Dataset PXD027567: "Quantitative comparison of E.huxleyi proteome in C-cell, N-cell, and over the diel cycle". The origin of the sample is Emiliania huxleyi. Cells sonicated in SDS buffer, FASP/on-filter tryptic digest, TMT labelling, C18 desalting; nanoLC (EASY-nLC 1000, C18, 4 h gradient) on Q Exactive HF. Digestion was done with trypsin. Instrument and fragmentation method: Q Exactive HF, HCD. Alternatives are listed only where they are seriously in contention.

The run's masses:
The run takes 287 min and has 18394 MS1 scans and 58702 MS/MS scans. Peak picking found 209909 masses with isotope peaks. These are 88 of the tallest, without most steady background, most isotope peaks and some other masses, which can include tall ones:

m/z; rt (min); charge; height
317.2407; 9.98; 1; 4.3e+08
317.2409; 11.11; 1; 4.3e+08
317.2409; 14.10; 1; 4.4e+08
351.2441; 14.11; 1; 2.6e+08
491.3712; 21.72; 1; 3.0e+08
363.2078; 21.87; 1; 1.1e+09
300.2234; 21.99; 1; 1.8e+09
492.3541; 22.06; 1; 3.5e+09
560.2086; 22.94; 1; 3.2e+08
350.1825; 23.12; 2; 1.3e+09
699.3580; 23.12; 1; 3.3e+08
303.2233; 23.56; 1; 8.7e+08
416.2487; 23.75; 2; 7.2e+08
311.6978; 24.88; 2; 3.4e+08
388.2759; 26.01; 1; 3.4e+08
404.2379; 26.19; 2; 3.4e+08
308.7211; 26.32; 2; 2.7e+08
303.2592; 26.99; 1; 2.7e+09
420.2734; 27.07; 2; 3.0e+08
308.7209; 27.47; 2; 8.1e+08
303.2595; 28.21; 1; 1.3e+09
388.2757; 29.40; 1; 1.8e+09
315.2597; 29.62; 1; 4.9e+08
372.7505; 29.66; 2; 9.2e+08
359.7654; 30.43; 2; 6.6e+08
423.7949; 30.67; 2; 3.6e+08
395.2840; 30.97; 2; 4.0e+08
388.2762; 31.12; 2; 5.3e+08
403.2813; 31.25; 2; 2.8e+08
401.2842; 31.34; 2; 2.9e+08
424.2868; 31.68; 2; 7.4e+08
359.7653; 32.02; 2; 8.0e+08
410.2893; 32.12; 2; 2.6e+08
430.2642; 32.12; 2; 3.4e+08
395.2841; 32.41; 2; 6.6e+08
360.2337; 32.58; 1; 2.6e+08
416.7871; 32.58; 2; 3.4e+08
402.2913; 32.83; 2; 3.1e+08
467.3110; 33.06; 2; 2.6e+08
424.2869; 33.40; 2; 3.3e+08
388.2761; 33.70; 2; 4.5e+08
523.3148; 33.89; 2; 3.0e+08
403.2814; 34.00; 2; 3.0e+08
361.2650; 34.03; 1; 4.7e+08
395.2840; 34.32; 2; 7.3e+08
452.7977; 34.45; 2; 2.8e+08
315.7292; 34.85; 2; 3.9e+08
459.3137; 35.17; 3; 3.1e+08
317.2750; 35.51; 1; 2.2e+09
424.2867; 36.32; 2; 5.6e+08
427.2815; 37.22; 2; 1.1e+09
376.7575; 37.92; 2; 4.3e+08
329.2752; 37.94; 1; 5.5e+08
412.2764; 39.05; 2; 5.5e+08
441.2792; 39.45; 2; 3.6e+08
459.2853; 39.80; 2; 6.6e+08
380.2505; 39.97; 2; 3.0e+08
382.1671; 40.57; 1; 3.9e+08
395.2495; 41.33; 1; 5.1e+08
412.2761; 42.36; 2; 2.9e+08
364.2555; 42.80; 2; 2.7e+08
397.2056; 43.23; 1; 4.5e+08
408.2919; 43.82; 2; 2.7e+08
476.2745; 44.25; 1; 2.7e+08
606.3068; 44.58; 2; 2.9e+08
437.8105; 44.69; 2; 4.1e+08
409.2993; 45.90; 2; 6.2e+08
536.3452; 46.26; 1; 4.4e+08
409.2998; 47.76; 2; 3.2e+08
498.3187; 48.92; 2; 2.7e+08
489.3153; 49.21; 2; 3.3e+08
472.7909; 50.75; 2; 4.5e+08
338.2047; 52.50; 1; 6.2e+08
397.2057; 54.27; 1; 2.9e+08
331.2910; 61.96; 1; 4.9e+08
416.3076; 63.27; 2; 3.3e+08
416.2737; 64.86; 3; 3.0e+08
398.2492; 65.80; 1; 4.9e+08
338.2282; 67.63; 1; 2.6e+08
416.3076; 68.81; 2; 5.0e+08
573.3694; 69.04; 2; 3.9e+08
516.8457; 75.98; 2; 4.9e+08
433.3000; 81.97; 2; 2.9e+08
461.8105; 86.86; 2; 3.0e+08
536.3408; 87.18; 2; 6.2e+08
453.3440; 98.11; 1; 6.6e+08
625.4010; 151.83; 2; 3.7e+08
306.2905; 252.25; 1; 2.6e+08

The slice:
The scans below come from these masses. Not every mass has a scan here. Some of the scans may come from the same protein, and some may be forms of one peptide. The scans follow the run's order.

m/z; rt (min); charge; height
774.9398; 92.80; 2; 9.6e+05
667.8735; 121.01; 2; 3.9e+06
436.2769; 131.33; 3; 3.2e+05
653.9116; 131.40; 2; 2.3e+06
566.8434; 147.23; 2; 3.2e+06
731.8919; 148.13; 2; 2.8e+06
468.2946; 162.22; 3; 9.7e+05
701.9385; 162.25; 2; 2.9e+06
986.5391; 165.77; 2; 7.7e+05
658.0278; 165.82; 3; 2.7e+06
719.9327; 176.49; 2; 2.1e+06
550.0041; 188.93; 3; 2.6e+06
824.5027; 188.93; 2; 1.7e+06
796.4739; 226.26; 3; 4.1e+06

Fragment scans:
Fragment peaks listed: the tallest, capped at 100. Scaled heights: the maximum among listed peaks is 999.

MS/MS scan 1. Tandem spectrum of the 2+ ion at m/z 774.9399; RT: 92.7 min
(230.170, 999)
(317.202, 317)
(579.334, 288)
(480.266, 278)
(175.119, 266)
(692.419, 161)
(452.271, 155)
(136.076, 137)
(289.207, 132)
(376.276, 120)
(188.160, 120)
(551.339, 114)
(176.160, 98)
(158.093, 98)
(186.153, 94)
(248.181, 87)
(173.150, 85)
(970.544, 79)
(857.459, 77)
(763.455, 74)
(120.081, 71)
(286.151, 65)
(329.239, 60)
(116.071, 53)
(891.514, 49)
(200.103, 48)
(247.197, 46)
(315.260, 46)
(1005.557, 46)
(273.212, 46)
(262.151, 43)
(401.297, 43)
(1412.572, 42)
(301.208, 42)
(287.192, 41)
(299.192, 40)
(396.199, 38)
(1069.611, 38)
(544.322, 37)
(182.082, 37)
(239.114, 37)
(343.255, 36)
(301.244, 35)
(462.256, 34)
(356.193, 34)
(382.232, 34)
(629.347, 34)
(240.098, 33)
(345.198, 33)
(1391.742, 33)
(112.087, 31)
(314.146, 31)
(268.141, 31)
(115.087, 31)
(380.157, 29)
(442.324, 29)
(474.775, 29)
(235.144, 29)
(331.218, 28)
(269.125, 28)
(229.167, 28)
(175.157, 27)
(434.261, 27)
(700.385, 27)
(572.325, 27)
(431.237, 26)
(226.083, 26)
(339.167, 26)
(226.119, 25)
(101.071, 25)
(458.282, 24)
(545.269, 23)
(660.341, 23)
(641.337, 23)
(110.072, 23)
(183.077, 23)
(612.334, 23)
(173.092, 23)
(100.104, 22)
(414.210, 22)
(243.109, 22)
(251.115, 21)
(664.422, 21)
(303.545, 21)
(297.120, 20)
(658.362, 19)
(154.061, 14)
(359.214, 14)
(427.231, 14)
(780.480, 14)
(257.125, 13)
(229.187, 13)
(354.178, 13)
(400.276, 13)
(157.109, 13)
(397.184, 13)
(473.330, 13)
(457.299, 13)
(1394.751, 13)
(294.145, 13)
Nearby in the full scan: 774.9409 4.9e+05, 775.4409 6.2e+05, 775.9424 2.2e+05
Match: (tmt)-SYVLAQNLQQR (confidence 99%)
Source protein: Eukaryotic translation initiation factor 3 subunit E (EMIHUDRAFT_426559, R1FLY7)
Peak annotations:
- 101.071: imm Q
- 112.087: imm R-NH3
- 136.076: imm Y
- 157.109: y1-H2O
- 158.093: y1-NH3
- 175.119: y1
- 200.103: internal AQ
- 230.170: tag ion
- 243.109: internal QN
- 257.125: internal QQ
- 286.151: y2-NH3
- 289.207: a1
- 314.146: internal AQN
- 317.202: b1
- 356.193: internal QNL
- 414.210: y3-NH3
- 427.231: internal LAQN
- 431.237: y3
- 452.271: a2
- 462.256: b2-H2O
- 480.266: b2
- 544.322: y4
- 551.339: a3
- 579.334: b3
- 641.337: y5-NH3
- 658.362: y5
- 664.422: a4
- 692.419: b4
- 763.455: b5
- 857.459: y7
- 891.514: b6
- 970.544: y8
- 1005.557: b7
- 1069.611: y9

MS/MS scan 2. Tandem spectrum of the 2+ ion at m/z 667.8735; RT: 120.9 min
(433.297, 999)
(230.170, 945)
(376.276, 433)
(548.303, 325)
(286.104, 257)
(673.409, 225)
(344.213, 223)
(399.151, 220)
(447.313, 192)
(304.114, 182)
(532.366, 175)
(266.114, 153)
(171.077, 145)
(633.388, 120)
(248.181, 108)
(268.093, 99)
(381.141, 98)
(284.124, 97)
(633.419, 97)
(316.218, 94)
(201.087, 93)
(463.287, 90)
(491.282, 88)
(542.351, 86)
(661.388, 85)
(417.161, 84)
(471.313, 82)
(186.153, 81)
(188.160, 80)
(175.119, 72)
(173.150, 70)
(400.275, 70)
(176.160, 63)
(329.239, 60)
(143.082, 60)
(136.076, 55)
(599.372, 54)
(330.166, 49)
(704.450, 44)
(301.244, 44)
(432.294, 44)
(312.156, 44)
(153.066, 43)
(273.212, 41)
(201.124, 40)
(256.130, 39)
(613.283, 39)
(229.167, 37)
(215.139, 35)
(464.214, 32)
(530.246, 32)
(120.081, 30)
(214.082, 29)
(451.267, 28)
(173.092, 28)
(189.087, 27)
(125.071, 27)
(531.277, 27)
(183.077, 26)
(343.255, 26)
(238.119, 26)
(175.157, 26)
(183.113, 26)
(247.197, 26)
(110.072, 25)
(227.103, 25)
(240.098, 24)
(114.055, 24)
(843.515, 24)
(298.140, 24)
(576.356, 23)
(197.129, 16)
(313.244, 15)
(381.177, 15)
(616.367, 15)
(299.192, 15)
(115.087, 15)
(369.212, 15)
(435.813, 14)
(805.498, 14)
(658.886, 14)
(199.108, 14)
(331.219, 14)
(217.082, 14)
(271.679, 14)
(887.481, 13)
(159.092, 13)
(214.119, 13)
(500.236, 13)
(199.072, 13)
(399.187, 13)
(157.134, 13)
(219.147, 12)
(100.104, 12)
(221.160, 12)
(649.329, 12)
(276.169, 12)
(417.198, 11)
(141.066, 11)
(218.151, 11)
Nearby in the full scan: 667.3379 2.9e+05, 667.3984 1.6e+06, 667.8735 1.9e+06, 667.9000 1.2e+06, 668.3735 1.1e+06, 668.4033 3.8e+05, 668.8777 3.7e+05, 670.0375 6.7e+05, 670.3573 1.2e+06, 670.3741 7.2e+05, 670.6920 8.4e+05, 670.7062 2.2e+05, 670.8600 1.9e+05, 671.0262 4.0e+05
Match: (ac)-ASTDLTATVGK(tmt) (confidence 99%)
Source protein: Eukaryotic translation initiation factor 3 subunit E (EMIHUDRAFT_426559, R1FLY7)
Peak annotations:
- 114.055: b1
- 173.092: a2
- 183.077: b2-H2O
- 201.087: b2
- 230.170: tag ion
- 284.124: b3-H2O
- 286.104: internal STD-H2O
- 304.114: internal STD
- 312.156: internal TDL-H2O
- 330.166: internal TDL
- 344.213: y5-NH3^2
- 376.276: y1
- 399.151: b4-H2O
- 417.161: b4
- 417.198: internal STDL
- 433.297: y2
- 530.246: b5
- 532.366: y3
- 613.283: b6-H2O
- 633.419: y4
- 704.450: y5
- 805.498: y6
Looks chimeric with: (tmt)-NFGLPEAK(tmt), 2+, precursor 667.40. Ions: y2 447.313, b2 491.282, b3 548.303, y3 576.356, b4 661.388, y4 673.409, y6 843.515, b6 887.481

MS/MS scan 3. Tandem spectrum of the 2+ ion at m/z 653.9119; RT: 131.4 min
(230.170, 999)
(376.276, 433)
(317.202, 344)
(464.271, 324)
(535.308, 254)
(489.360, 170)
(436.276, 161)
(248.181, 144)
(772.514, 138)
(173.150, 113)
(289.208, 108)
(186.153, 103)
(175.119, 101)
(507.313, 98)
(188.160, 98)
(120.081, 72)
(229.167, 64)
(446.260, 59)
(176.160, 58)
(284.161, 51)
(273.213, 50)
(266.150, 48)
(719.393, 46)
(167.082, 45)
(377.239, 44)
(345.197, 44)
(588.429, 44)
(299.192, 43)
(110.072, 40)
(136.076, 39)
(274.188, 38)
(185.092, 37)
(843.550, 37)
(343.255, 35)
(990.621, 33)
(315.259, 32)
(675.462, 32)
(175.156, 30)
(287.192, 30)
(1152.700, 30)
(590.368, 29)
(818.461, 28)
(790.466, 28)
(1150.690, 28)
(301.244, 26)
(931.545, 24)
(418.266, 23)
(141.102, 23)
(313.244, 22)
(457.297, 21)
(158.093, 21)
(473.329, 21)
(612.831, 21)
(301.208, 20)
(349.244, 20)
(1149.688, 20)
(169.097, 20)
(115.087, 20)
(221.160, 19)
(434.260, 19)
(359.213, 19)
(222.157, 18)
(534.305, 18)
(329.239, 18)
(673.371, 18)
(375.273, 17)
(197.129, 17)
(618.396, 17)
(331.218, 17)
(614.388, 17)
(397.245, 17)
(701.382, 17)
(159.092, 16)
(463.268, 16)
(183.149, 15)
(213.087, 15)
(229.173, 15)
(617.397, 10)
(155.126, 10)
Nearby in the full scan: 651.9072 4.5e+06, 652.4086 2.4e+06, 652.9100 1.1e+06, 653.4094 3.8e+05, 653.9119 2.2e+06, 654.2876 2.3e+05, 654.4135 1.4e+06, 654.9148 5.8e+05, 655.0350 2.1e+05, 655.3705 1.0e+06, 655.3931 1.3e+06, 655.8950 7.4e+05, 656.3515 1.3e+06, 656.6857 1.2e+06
Match: (tmt)-SFAPSVLK(tmt) (confidence 99%)
Source protein: Uncharacterized protein (EMIHUDRAFT_215799, R1D7V8)
Peak annotations:
- 120.081: imm F
- 141.102: internal AP-CO
- 167.082: internal PS-H2O
- 169.097: internal AP
- 185.092: internal PS
- 230.170: tag ion
- 266.150: internal PSV-H2O
- 284.161: internal PSV
- 289.208: a1
- 317.202: b1
- 376.276: y1
- 397.245: internal PSVL
- 436.276: a2
- 446.260: b2-H2O
- 464.271: b2
- 489.360: y2
- 507.313: a3
- 535.308: b3
- 588.429: y3
- 675.462: y4
- 701.382: b5-H2O
- 719.393: b5
- 772.514: y5
- 790.466: a6
- 818.461: b6
- 843.550: y6
- 931.545: b7
- 990.621: y7

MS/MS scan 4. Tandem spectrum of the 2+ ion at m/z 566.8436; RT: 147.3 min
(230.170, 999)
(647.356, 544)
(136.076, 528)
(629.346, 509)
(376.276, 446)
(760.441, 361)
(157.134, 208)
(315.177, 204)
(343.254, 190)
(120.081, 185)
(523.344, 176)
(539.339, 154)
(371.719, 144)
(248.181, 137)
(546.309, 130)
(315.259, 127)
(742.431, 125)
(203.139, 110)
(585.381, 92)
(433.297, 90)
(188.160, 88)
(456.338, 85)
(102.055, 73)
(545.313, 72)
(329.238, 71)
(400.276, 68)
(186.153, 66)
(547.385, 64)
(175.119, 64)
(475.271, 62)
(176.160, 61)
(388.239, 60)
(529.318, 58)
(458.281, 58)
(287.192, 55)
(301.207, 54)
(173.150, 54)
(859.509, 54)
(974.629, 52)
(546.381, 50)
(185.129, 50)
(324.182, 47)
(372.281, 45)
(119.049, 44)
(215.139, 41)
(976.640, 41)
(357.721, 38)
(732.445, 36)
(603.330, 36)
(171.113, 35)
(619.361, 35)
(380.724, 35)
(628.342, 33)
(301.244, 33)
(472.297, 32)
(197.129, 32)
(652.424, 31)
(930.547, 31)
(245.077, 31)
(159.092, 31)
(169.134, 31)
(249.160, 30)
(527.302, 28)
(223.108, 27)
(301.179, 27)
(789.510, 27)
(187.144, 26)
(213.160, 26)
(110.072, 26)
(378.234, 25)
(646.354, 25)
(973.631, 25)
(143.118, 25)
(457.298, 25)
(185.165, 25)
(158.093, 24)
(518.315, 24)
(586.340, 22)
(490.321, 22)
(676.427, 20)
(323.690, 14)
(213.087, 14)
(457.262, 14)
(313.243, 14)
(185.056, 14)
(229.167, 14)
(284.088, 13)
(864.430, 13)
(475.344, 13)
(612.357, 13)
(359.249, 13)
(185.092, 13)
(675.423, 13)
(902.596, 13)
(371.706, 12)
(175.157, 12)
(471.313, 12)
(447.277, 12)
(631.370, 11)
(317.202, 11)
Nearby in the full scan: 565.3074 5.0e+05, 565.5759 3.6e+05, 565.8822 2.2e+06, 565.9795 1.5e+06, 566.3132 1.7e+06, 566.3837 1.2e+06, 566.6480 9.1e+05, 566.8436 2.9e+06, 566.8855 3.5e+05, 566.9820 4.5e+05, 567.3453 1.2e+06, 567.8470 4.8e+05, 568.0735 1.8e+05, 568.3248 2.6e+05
Match: not identified

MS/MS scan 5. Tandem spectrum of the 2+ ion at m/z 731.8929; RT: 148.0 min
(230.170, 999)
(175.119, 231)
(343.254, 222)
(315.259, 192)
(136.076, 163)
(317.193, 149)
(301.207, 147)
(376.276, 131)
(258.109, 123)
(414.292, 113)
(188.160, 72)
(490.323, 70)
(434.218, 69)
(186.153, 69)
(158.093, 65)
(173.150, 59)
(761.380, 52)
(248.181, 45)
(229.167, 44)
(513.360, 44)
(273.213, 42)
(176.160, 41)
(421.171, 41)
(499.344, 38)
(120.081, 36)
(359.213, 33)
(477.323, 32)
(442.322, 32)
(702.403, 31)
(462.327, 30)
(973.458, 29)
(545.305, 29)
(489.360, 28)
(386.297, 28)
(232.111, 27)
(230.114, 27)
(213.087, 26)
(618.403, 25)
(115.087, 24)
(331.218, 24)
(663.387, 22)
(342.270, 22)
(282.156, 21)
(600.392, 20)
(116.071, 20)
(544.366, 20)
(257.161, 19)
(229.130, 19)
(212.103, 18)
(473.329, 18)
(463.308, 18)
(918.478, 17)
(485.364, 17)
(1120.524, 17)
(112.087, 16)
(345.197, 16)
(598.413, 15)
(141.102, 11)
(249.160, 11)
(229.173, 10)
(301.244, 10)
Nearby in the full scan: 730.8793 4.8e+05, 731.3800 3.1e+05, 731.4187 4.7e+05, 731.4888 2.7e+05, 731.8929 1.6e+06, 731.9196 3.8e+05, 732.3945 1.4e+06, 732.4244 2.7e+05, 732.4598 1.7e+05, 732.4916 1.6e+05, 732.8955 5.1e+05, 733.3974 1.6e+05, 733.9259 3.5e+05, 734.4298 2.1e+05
Match: (tmt)-IFPDSELDAAR (confidence 99%)
Source protein: Eukaryotic translation initiation factor 3 subunit E (EMIHUDRAFT_426559, R1FLY7)
Peak annotations:
- 112.087: imm R-NH3
- 120.081: imm F
- 158.093: y1-NH3
- 175.119: y1
- 229.130: y2-NH3
- 230.170: tag ion
- 258.109: internal DAA
- 315.259: a1
- 317.193: y3
- 343.254: b1
- 462.327: a2
- 490.323: b2
- 545.305: y5
- 702.403: b4
- 761.380: y7
- 918.478: b6
- 973.458: y9
- 1120.524: y10

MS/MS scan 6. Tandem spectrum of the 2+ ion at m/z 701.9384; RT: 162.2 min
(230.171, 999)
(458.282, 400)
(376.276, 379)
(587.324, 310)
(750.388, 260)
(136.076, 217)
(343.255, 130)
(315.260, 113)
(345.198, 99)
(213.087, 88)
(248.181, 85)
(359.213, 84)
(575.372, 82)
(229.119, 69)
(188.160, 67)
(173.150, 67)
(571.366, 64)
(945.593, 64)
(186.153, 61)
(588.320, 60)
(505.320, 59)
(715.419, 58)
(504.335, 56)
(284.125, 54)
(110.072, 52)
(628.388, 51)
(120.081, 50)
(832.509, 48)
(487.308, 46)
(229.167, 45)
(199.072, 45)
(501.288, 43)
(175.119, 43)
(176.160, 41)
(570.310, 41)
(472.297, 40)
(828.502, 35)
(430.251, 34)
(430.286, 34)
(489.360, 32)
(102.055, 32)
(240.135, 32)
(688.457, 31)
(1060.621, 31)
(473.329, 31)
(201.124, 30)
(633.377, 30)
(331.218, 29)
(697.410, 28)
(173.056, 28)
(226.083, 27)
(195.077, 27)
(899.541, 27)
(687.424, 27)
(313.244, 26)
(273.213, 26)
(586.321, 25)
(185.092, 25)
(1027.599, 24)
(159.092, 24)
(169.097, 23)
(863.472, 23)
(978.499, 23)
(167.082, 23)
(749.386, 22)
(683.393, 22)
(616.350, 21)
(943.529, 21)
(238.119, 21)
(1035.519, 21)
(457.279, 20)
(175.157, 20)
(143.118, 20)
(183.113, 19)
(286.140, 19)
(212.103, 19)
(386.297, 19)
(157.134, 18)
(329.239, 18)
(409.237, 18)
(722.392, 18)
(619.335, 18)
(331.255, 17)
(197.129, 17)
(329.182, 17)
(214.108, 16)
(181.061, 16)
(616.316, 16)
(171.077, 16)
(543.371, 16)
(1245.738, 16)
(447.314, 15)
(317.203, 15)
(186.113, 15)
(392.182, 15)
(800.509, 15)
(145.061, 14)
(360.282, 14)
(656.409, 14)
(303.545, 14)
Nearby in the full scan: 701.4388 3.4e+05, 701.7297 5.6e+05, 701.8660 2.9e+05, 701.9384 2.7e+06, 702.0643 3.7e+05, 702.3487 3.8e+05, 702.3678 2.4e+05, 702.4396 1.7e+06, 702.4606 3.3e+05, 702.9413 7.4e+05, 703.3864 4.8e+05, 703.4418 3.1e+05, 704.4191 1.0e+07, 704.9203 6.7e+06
Match: (tmt)-IDLGSLAQK(tmt) (confidence 99%)
Source protein: Eukaryotic translation initiation factor 3 subunit E (EMIHUDRAFT_426559, R1FLY7)
Peak annotations:
- 230.171: tag ion
- 286.140: internal DLG
- 315.260: a1
- 329.182: internal GSLA
- 343.255: b1
- 376.276: y1
- 430.286: a2
- 458.282: b2
- 487.308: y2-NH3
- 504.335: y2
- 543.371: a3
- 571.366: b3
- 575.372: y3
- 628.388: b4
- 687.424: a5
- 688.457: y4
- 697.410: b5-H2O
- 715.419: b5
- 800.509: a6
- 828.502: b6
- 832.509: y6
- 899.541: b7
- 945.593: y7
- 1027.599: b8
- 1060.621: y8

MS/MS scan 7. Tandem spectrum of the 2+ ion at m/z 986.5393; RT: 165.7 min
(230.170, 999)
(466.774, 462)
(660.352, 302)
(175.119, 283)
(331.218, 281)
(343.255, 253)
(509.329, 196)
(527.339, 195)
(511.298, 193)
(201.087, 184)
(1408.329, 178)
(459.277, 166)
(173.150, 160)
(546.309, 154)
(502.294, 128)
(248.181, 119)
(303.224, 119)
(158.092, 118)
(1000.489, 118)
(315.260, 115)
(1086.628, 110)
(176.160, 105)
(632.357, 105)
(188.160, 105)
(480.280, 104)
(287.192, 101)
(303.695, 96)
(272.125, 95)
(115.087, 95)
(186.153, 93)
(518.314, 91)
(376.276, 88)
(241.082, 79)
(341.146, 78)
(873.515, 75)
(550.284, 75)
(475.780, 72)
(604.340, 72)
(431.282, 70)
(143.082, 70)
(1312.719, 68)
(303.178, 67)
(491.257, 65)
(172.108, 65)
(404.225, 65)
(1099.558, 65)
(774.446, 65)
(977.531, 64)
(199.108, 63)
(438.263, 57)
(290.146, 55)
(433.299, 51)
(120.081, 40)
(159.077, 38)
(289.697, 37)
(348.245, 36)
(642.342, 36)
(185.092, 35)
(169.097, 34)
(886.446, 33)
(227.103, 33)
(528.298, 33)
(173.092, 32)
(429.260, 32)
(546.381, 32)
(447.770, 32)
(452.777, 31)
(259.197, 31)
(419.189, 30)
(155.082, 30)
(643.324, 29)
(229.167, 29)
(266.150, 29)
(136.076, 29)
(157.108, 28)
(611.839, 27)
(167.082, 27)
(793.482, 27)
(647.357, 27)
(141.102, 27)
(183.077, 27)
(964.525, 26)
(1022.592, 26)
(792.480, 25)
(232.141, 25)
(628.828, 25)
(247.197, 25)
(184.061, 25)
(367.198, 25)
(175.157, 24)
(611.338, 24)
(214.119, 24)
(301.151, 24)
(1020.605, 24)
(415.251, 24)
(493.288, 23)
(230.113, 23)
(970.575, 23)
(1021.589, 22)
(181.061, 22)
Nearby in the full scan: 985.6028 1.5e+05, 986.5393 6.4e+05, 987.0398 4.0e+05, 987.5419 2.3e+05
Match: (tmt)-TQSNPENVVGLLSTAGR (confidence 99%)
Source protein: 26S proteasome regulatory subunit RPN10 (EMIHUDRAFT_437409, R1DBX9)
Peak annotations:
- 157.108: y1-H2O
- 158.092: y1-NH3
- 175.119: y1
- 230.113: internal TAG
- 230.170: tag ion
- 232.141: y2
- 303.178: y3
- 303.224: a1
- 331.218: b1
- 341.146: internal NPE
- 404.225: y4
- 431.282: a2
- 459.277: b2
- 491.257: y5
- 518.314: a3
- 528.298: b3-H2O
- 546.309: b3
- 604.340: y6
- 632.357: a4
- 642.342: b4-H2O
- 643.324: b4-NH3
- 660.352: b4
- 774.446: y8
- 873.515: y9
- 886.446: b6
- 977.531: parent-H2O^2
- 1000.489: b7
- 1086.628: y11
- 1099.558: b8
- 1312.719: y13

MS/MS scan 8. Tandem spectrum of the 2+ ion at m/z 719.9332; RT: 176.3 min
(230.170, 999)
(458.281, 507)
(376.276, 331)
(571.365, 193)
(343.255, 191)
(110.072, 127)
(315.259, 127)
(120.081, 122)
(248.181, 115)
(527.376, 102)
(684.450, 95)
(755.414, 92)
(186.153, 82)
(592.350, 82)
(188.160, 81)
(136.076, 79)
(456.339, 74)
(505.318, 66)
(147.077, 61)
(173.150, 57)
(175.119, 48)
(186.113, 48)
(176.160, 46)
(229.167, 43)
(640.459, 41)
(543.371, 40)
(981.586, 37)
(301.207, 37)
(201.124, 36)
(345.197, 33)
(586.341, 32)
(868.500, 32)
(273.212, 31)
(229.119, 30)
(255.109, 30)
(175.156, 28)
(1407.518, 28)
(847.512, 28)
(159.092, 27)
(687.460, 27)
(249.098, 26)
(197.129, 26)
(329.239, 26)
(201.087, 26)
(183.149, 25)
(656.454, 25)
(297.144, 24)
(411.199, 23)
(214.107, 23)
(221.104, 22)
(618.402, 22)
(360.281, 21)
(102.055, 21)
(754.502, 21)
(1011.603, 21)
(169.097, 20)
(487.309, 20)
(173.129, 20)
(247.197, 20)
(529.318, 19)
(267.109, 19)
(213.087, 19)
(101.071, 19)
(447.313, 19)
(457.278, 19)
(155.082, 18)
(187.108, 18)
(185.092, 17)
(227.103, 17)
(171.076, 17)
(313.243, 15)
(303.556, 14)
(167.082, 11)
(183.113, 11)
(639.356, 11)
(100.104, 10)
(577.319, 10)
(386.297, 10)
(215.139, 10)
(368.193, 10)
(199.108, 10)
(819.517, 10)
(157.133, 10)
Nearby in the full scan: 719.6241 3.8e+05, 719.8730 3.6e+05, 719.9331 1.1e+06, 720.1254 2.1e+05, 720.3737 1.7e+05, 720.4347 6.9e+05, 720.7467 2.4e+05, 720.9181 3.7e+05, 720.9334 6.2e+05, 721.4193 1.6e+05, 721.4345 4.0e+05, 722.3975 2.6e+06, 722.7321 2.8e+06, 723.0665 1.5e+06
Match: (tmt)-LDLLYSEK(tmt) (confidence 99%)
Source protein: Uncharacterized protein (EMIHUDRAFT_215799, R1D7V8)
Peak annotations:
- 102.055: imm E
- 136.076: imm Y
- 230.170: tag ion
- 315.259: a1
- 343.255: b1
- 376.276: y1
- 458.281: b2
- 487.309: y2-H2O
- 505.318: y2
- 543.371: a3
- 571.365: b3
- 592.350: y3
- 656.454: a4
- 684.450: b4
- 755.414: y4
- 819.517: a5
- 847.512: b5
- 868.500: y5
- 981.586: y6

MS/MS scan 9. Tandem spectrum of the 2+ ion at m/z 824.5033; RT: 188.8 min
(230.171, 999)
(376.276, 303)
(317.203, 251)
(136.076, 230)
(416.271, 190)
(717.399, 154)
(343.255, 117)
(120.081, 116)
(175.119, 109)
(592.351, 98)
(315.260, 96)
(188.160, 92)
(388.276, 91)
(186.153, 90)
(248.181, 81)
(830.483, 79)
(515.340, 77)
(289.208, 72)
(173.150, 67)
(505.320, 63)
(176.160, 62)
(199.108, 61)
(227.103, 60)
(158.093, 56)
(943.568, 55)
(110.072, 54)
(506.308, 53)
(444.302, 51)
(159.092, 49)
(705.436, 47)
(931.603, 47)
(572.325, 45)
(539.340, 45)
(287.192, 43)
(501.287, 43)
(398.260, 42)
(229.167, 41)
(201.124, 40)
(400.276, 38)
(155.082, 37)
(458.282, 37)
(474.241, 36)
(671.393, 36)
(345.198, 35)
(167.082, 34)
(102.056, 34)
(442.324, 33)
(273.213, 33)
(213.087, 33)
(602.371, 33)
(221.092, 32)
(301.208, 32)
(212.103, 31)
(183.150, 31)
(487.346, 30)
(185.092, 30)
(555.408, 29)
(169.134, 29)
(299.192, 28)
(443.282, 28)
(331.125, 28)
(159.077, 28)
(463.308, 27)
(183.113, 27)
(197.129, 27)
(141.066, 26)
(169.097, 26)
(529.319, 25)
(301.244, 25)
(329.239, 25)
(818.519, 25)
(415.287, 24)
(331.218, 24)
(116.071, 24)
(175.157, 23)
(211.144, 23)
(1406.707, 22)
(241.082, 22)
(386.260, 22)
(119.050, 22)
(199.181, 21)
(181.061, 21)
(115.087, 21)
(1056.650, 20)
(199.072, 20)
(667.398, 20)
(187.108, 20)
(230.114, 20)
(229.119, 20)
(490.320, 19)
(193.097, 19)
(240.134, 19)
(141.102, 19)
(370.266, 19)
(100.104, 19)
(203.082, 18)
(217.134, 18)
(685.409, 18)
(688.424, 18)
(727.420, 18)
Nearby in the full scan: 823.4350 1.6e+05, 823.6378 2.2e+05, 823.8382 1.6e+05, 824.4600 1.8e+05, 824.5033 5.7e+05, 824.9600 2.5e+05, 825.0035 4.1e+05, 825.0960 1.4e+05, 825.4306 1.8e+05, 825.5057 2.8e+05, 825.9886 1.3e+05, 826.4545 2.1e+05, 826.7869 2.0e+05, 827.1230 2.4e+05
Match: (tmt)-SVVSDLLLSEK(tmt) (confidence 99%)
Source protein: Eukaryotic translation initiation factor 3 subunit E (EMIHUDRAFT_426559, R1FLY7)
Peak annotations:
- 102.056: imm E
- 230.171: tag ion
- 289.208: a1
- 317.203: b1
- 376.276: y1
- 388.276: a2
- 398.260: b2-H2O
- 416.271: b2
- 487.346: a3
- 505.320: y2
- 515.340: b3
- 592.351: y3
- 602.371: b4
- 705.436: y4
- 717.399: b5
- 818.519: y5
- 830.483: b6
- 931.603: y6
- 943.568: b7
- 1056.650: b8

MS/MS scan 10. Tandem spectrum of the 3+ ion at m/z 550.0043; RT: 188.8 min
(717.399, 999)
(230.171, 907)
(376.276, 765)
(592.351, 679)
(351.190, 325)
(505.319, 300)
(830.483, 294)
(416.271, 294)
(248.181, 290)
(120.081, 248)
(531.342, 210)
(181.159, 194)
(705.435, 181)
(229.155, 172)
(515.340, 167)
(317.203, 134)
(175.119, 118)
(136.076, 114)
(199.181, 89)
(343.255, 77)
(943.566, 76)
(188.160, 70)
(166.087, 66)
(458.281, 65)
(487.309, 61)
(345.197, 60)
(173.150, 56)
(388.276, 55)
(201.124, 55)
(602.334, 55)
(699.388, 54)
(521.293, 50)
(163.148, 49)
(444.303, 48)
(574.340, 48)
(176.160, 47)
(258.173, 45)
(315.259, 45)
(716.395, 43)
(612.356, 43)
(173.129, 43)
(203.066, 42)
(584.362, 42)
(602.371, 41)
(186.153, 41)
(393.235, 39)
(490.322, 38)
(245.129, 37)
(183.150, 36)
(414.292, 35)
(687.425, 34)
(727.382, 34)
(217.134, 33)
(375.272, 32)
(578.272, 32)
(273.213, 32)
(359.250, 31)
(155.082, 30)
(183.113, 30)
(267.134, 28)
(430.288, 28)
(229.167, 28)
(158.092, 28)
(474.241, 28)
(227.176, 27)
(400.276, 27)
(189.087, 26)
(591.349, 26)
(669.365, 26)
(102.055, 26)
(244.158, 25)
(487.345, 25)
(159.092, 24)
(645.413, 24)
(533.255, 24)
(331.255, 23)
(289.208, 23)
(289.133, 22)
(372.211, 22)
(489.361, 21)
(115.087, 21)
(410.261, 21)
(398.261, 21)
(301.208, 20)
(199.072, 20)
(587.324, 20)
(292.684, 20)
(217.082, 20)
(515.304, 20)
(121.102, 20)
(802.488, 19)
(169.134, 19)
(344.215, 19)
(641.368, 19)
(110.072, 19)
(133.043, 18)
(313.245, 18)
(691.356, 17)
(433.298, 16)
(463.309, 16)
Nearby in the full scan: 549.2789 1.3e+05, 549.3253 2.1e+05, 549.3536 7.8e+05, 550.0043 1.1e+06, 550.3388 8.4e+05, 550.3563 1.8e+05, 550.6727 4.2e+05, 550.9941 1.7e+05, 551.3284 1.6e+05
The same neutral mass as scan 9, at another charge and at about the same time. The peaks in common include that scan's b4, b5, b6, b7, y1, y2, y3 and y4.
Match: (tmt)-SVVSDLLLSEK(tmt) (confidence 99%)
Source protein: Eukaryotic translation initiation factor 3 subunit E (EMIHUDRAFT_426559, R1FLY7)
Peak annotations:
- 102.055: imm E
- 173.129: internal LS-CO
- 183.113: internal LS-H2O
- 189.087: internal SE-CO
- 199.072: internal SE-H2O
- 199.181: internal LL-CO
- 201.124: internal LS
- 203.066: internal SD
- 217.082: internal SE
- 227.176: internal LL
- 230.171: tag ion
- 244.158: y2-H2O^2
- 289.208: a1
- 317.203: b1
- 344.215: y4-H2O^2
- 359.250: y1-NH3
- 376.276: y1
- 388.276: a2
- 398.261: b2-H2O
- 416.271: b2
- 487.309: y2-H2O
- 487.345: a3
- 505.319: y2
- 515.304: y7-NH3^2
- 515.340: b3
- 574.340: y3-H2O
- 584.362: b4-H2O
- 592.351: y3
- 602.371: b4
- 687.425: y4-H2O
- 699.388: b5-H2O
- 705.435: y4
- 717.399: b5
- 802.488: a6
- 830.483: b6
- 943.566: b7

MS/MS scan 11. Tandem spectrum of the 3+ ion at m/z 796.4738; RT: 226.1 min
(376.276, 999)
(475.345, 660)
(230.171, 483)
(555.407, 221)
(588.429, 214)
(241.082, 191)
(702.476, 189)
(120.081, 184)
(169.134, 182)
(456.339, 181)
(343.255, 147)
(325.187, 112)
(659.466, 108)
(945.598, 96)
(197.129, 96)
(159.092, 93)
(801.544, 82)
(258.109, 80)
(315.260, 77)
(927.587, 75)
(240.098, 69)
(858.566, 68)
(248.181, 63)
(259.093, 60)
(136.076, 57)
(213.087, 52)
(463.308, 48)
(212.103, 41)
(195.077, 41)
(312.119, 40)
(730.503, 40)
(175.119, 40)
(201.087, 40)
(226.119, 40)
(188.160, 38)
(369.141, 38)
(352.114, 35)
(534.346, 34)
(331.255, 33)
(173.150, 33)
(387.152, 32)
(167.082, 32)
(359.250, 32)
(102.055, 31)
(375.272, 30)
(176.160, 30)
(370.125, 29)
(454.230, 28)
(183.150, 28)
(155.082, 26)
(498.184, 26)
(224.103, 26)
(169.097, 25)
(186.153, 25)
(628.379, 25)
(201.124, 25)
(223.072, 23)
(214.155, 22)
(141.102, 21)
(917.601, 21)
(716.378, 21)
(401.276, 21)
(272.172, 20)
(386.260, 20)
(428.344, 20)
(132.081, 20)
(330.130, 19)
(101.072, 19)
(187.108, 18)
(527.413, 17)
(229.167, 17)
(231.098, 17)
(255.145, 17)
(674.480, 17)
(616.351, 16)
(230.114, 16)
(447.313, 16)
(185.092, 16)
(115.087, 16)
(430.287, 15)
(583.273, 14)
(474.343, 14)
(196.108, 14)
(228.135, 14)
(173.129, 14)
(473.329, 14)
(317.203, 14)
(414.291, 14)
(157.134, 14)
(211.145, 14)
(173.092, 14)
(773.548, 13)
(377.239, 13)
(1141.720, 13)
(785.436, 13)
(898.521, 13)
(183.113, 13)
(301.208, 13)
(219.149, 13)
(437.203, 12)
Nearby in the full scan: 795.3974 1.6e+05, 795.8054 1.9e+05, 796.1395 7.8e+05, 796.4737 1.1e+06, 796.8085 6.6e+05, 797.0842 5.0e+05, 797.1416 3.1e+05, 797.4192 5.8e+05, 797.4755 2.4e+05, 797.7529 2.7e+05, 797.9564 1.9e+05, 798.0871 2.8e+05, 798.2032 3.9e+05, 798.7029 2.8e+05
Match: (tmt)-IIVFVGSPVQEEEAALVK(tmt) isolated at M+1 (confidence 99%)
Source protein: 26S proteasome regulatory subunit RPN10 (EMIHUDRAFT_437409, R1DBX9)
Peak annotations:
- 101.072: imm Q
- 102.055: imm E
- 120.081: imm F
- 167.082: internal SP-H2O
- 169.134: internal PV-CO
- 173.092: internal EA-CO
- 185.092: internal SP
- 197.129: internal PV
- 201.087: internal EA
- 228.135: internal VQ
- 230.114: internal QE-CO
- 230.171: tag ion
- 231.098: internal EE-CO
- 240.098: internal QE-H2O
- 241.082: internal EE-H2O
- 258.109: internal QE
- 259.093: internal EE
- 312.119: internal EEA-H2O
- 315.260: a1
- 325.187: internal PVQ
- 330.130: internal EEA
- 343.255: b1
- 359.250: y1-NH3
- 369.141: internal QEE-H2O
- 376.276: y1
- 387.152: internal QEE
- 428.344: a2
- 454.230: internal PVQE
- 456.339: b2
- 475.345: y2
- 527.413: a3
- 555.407: b3
- 583.273: internal PVQEE
- 588.429: y3
- 659.466: y4
- 674.480: a4
- 702.476: b4
- 730.503: y5
- 773.548: a5
- 801.544: b5
- 858.566: b6
- 917.601: a7
- 927.587: b7-H2O
- 945.598: b7
- 1141.720: b9

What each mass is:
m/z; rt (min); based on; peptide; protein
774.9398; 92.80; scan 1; (tmt)-SYVLAQNLQQR; Eukaryotic translation initiation factor 3 subunit E (R1FLY7)
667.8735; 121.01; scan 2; (ac)-ASTDLTATVGK(tmt); Eukaryotic translation initiation factor 3 subunit E (R1FLY7)
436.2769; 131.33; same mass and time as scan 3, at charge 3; (tmt)-SFAPSVLK(tmt); Uncharacterized protein (R1D7V8)
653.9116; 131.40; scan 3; (tmt)-SFAPSVLK(tmt); Uncharacterized protein (R1D7V8)
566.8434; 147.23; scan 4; no label; -
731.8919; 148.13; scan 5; (tmt)-IFPDSELDAAR; Eukaryotic translation initiation factor 3 subunit E (R1FLY7)
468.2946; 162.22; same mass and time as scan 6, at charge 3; (tmt)-IDLGSLAQK(tmt); Eukaryotic translation initiation factor 3 subunit E (R1FLY7)
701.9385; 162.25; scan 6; (tmt)-IDLGSLAQK(tmt); Eukaryotic translation initiation factor 3 subunit E (R1FLY7)
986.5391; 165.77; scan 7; (tmt)-TQSNPENVVGLLSTAGR; 26S proteasome regulatory subunit RPN10 (R1DBX9)
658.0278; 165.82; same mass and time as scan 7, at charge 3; (tmt)-TQSNPENVVGLLSTAGR; 26S proteasome regulatory subunit RPN10 (R1DBX9)
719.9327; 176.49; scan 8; (tmt)-LDLLYSEK(tmt); Uncharacterized protein (R1D7V8)
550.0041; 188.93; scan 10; (tmt)-SVVSDLLLSEK(tmt); Eukaryotic translation initiation factor 3 subunit E (R1FLY7)
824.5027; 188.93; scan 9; (tmt)-SVVSDLLLSEK(tmt); Eukaryotic translation initiation factor 3 subunit E (R1FLY7)
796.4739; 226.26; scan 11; (tmt)-IIVFVGSPVQEEEAALVK(tmt) isolated at M+1; 26S proteasome regulatory subunit RPN10 (R1DBX9)

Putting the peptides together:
- Scans 1, 2, 5, 6, 9 and 10: 5 peptides of Eukaryotic translation initiation factor 3 subunit E (EMIHUDRAFT_426559, R1FLY7). These scans cover residues 2-12, 31-41, 206-216, 323-331 and 399-409 of its 430 residues.
- Scans 3 and 8: 2 peptides of Uncharacterized protein (EMIHUDRAFT_215799, R1D7V8). These scans cover residues 146-153 and 256-263 of its 326 residues.
- Scans 7 and 11: 2 peptides of 26S proteasome regulatory subunit RPN10 (EMIHUDRAFT_437409, R1DBX9). These scans cover residues 41-57 and 110-127 of its 440 residues.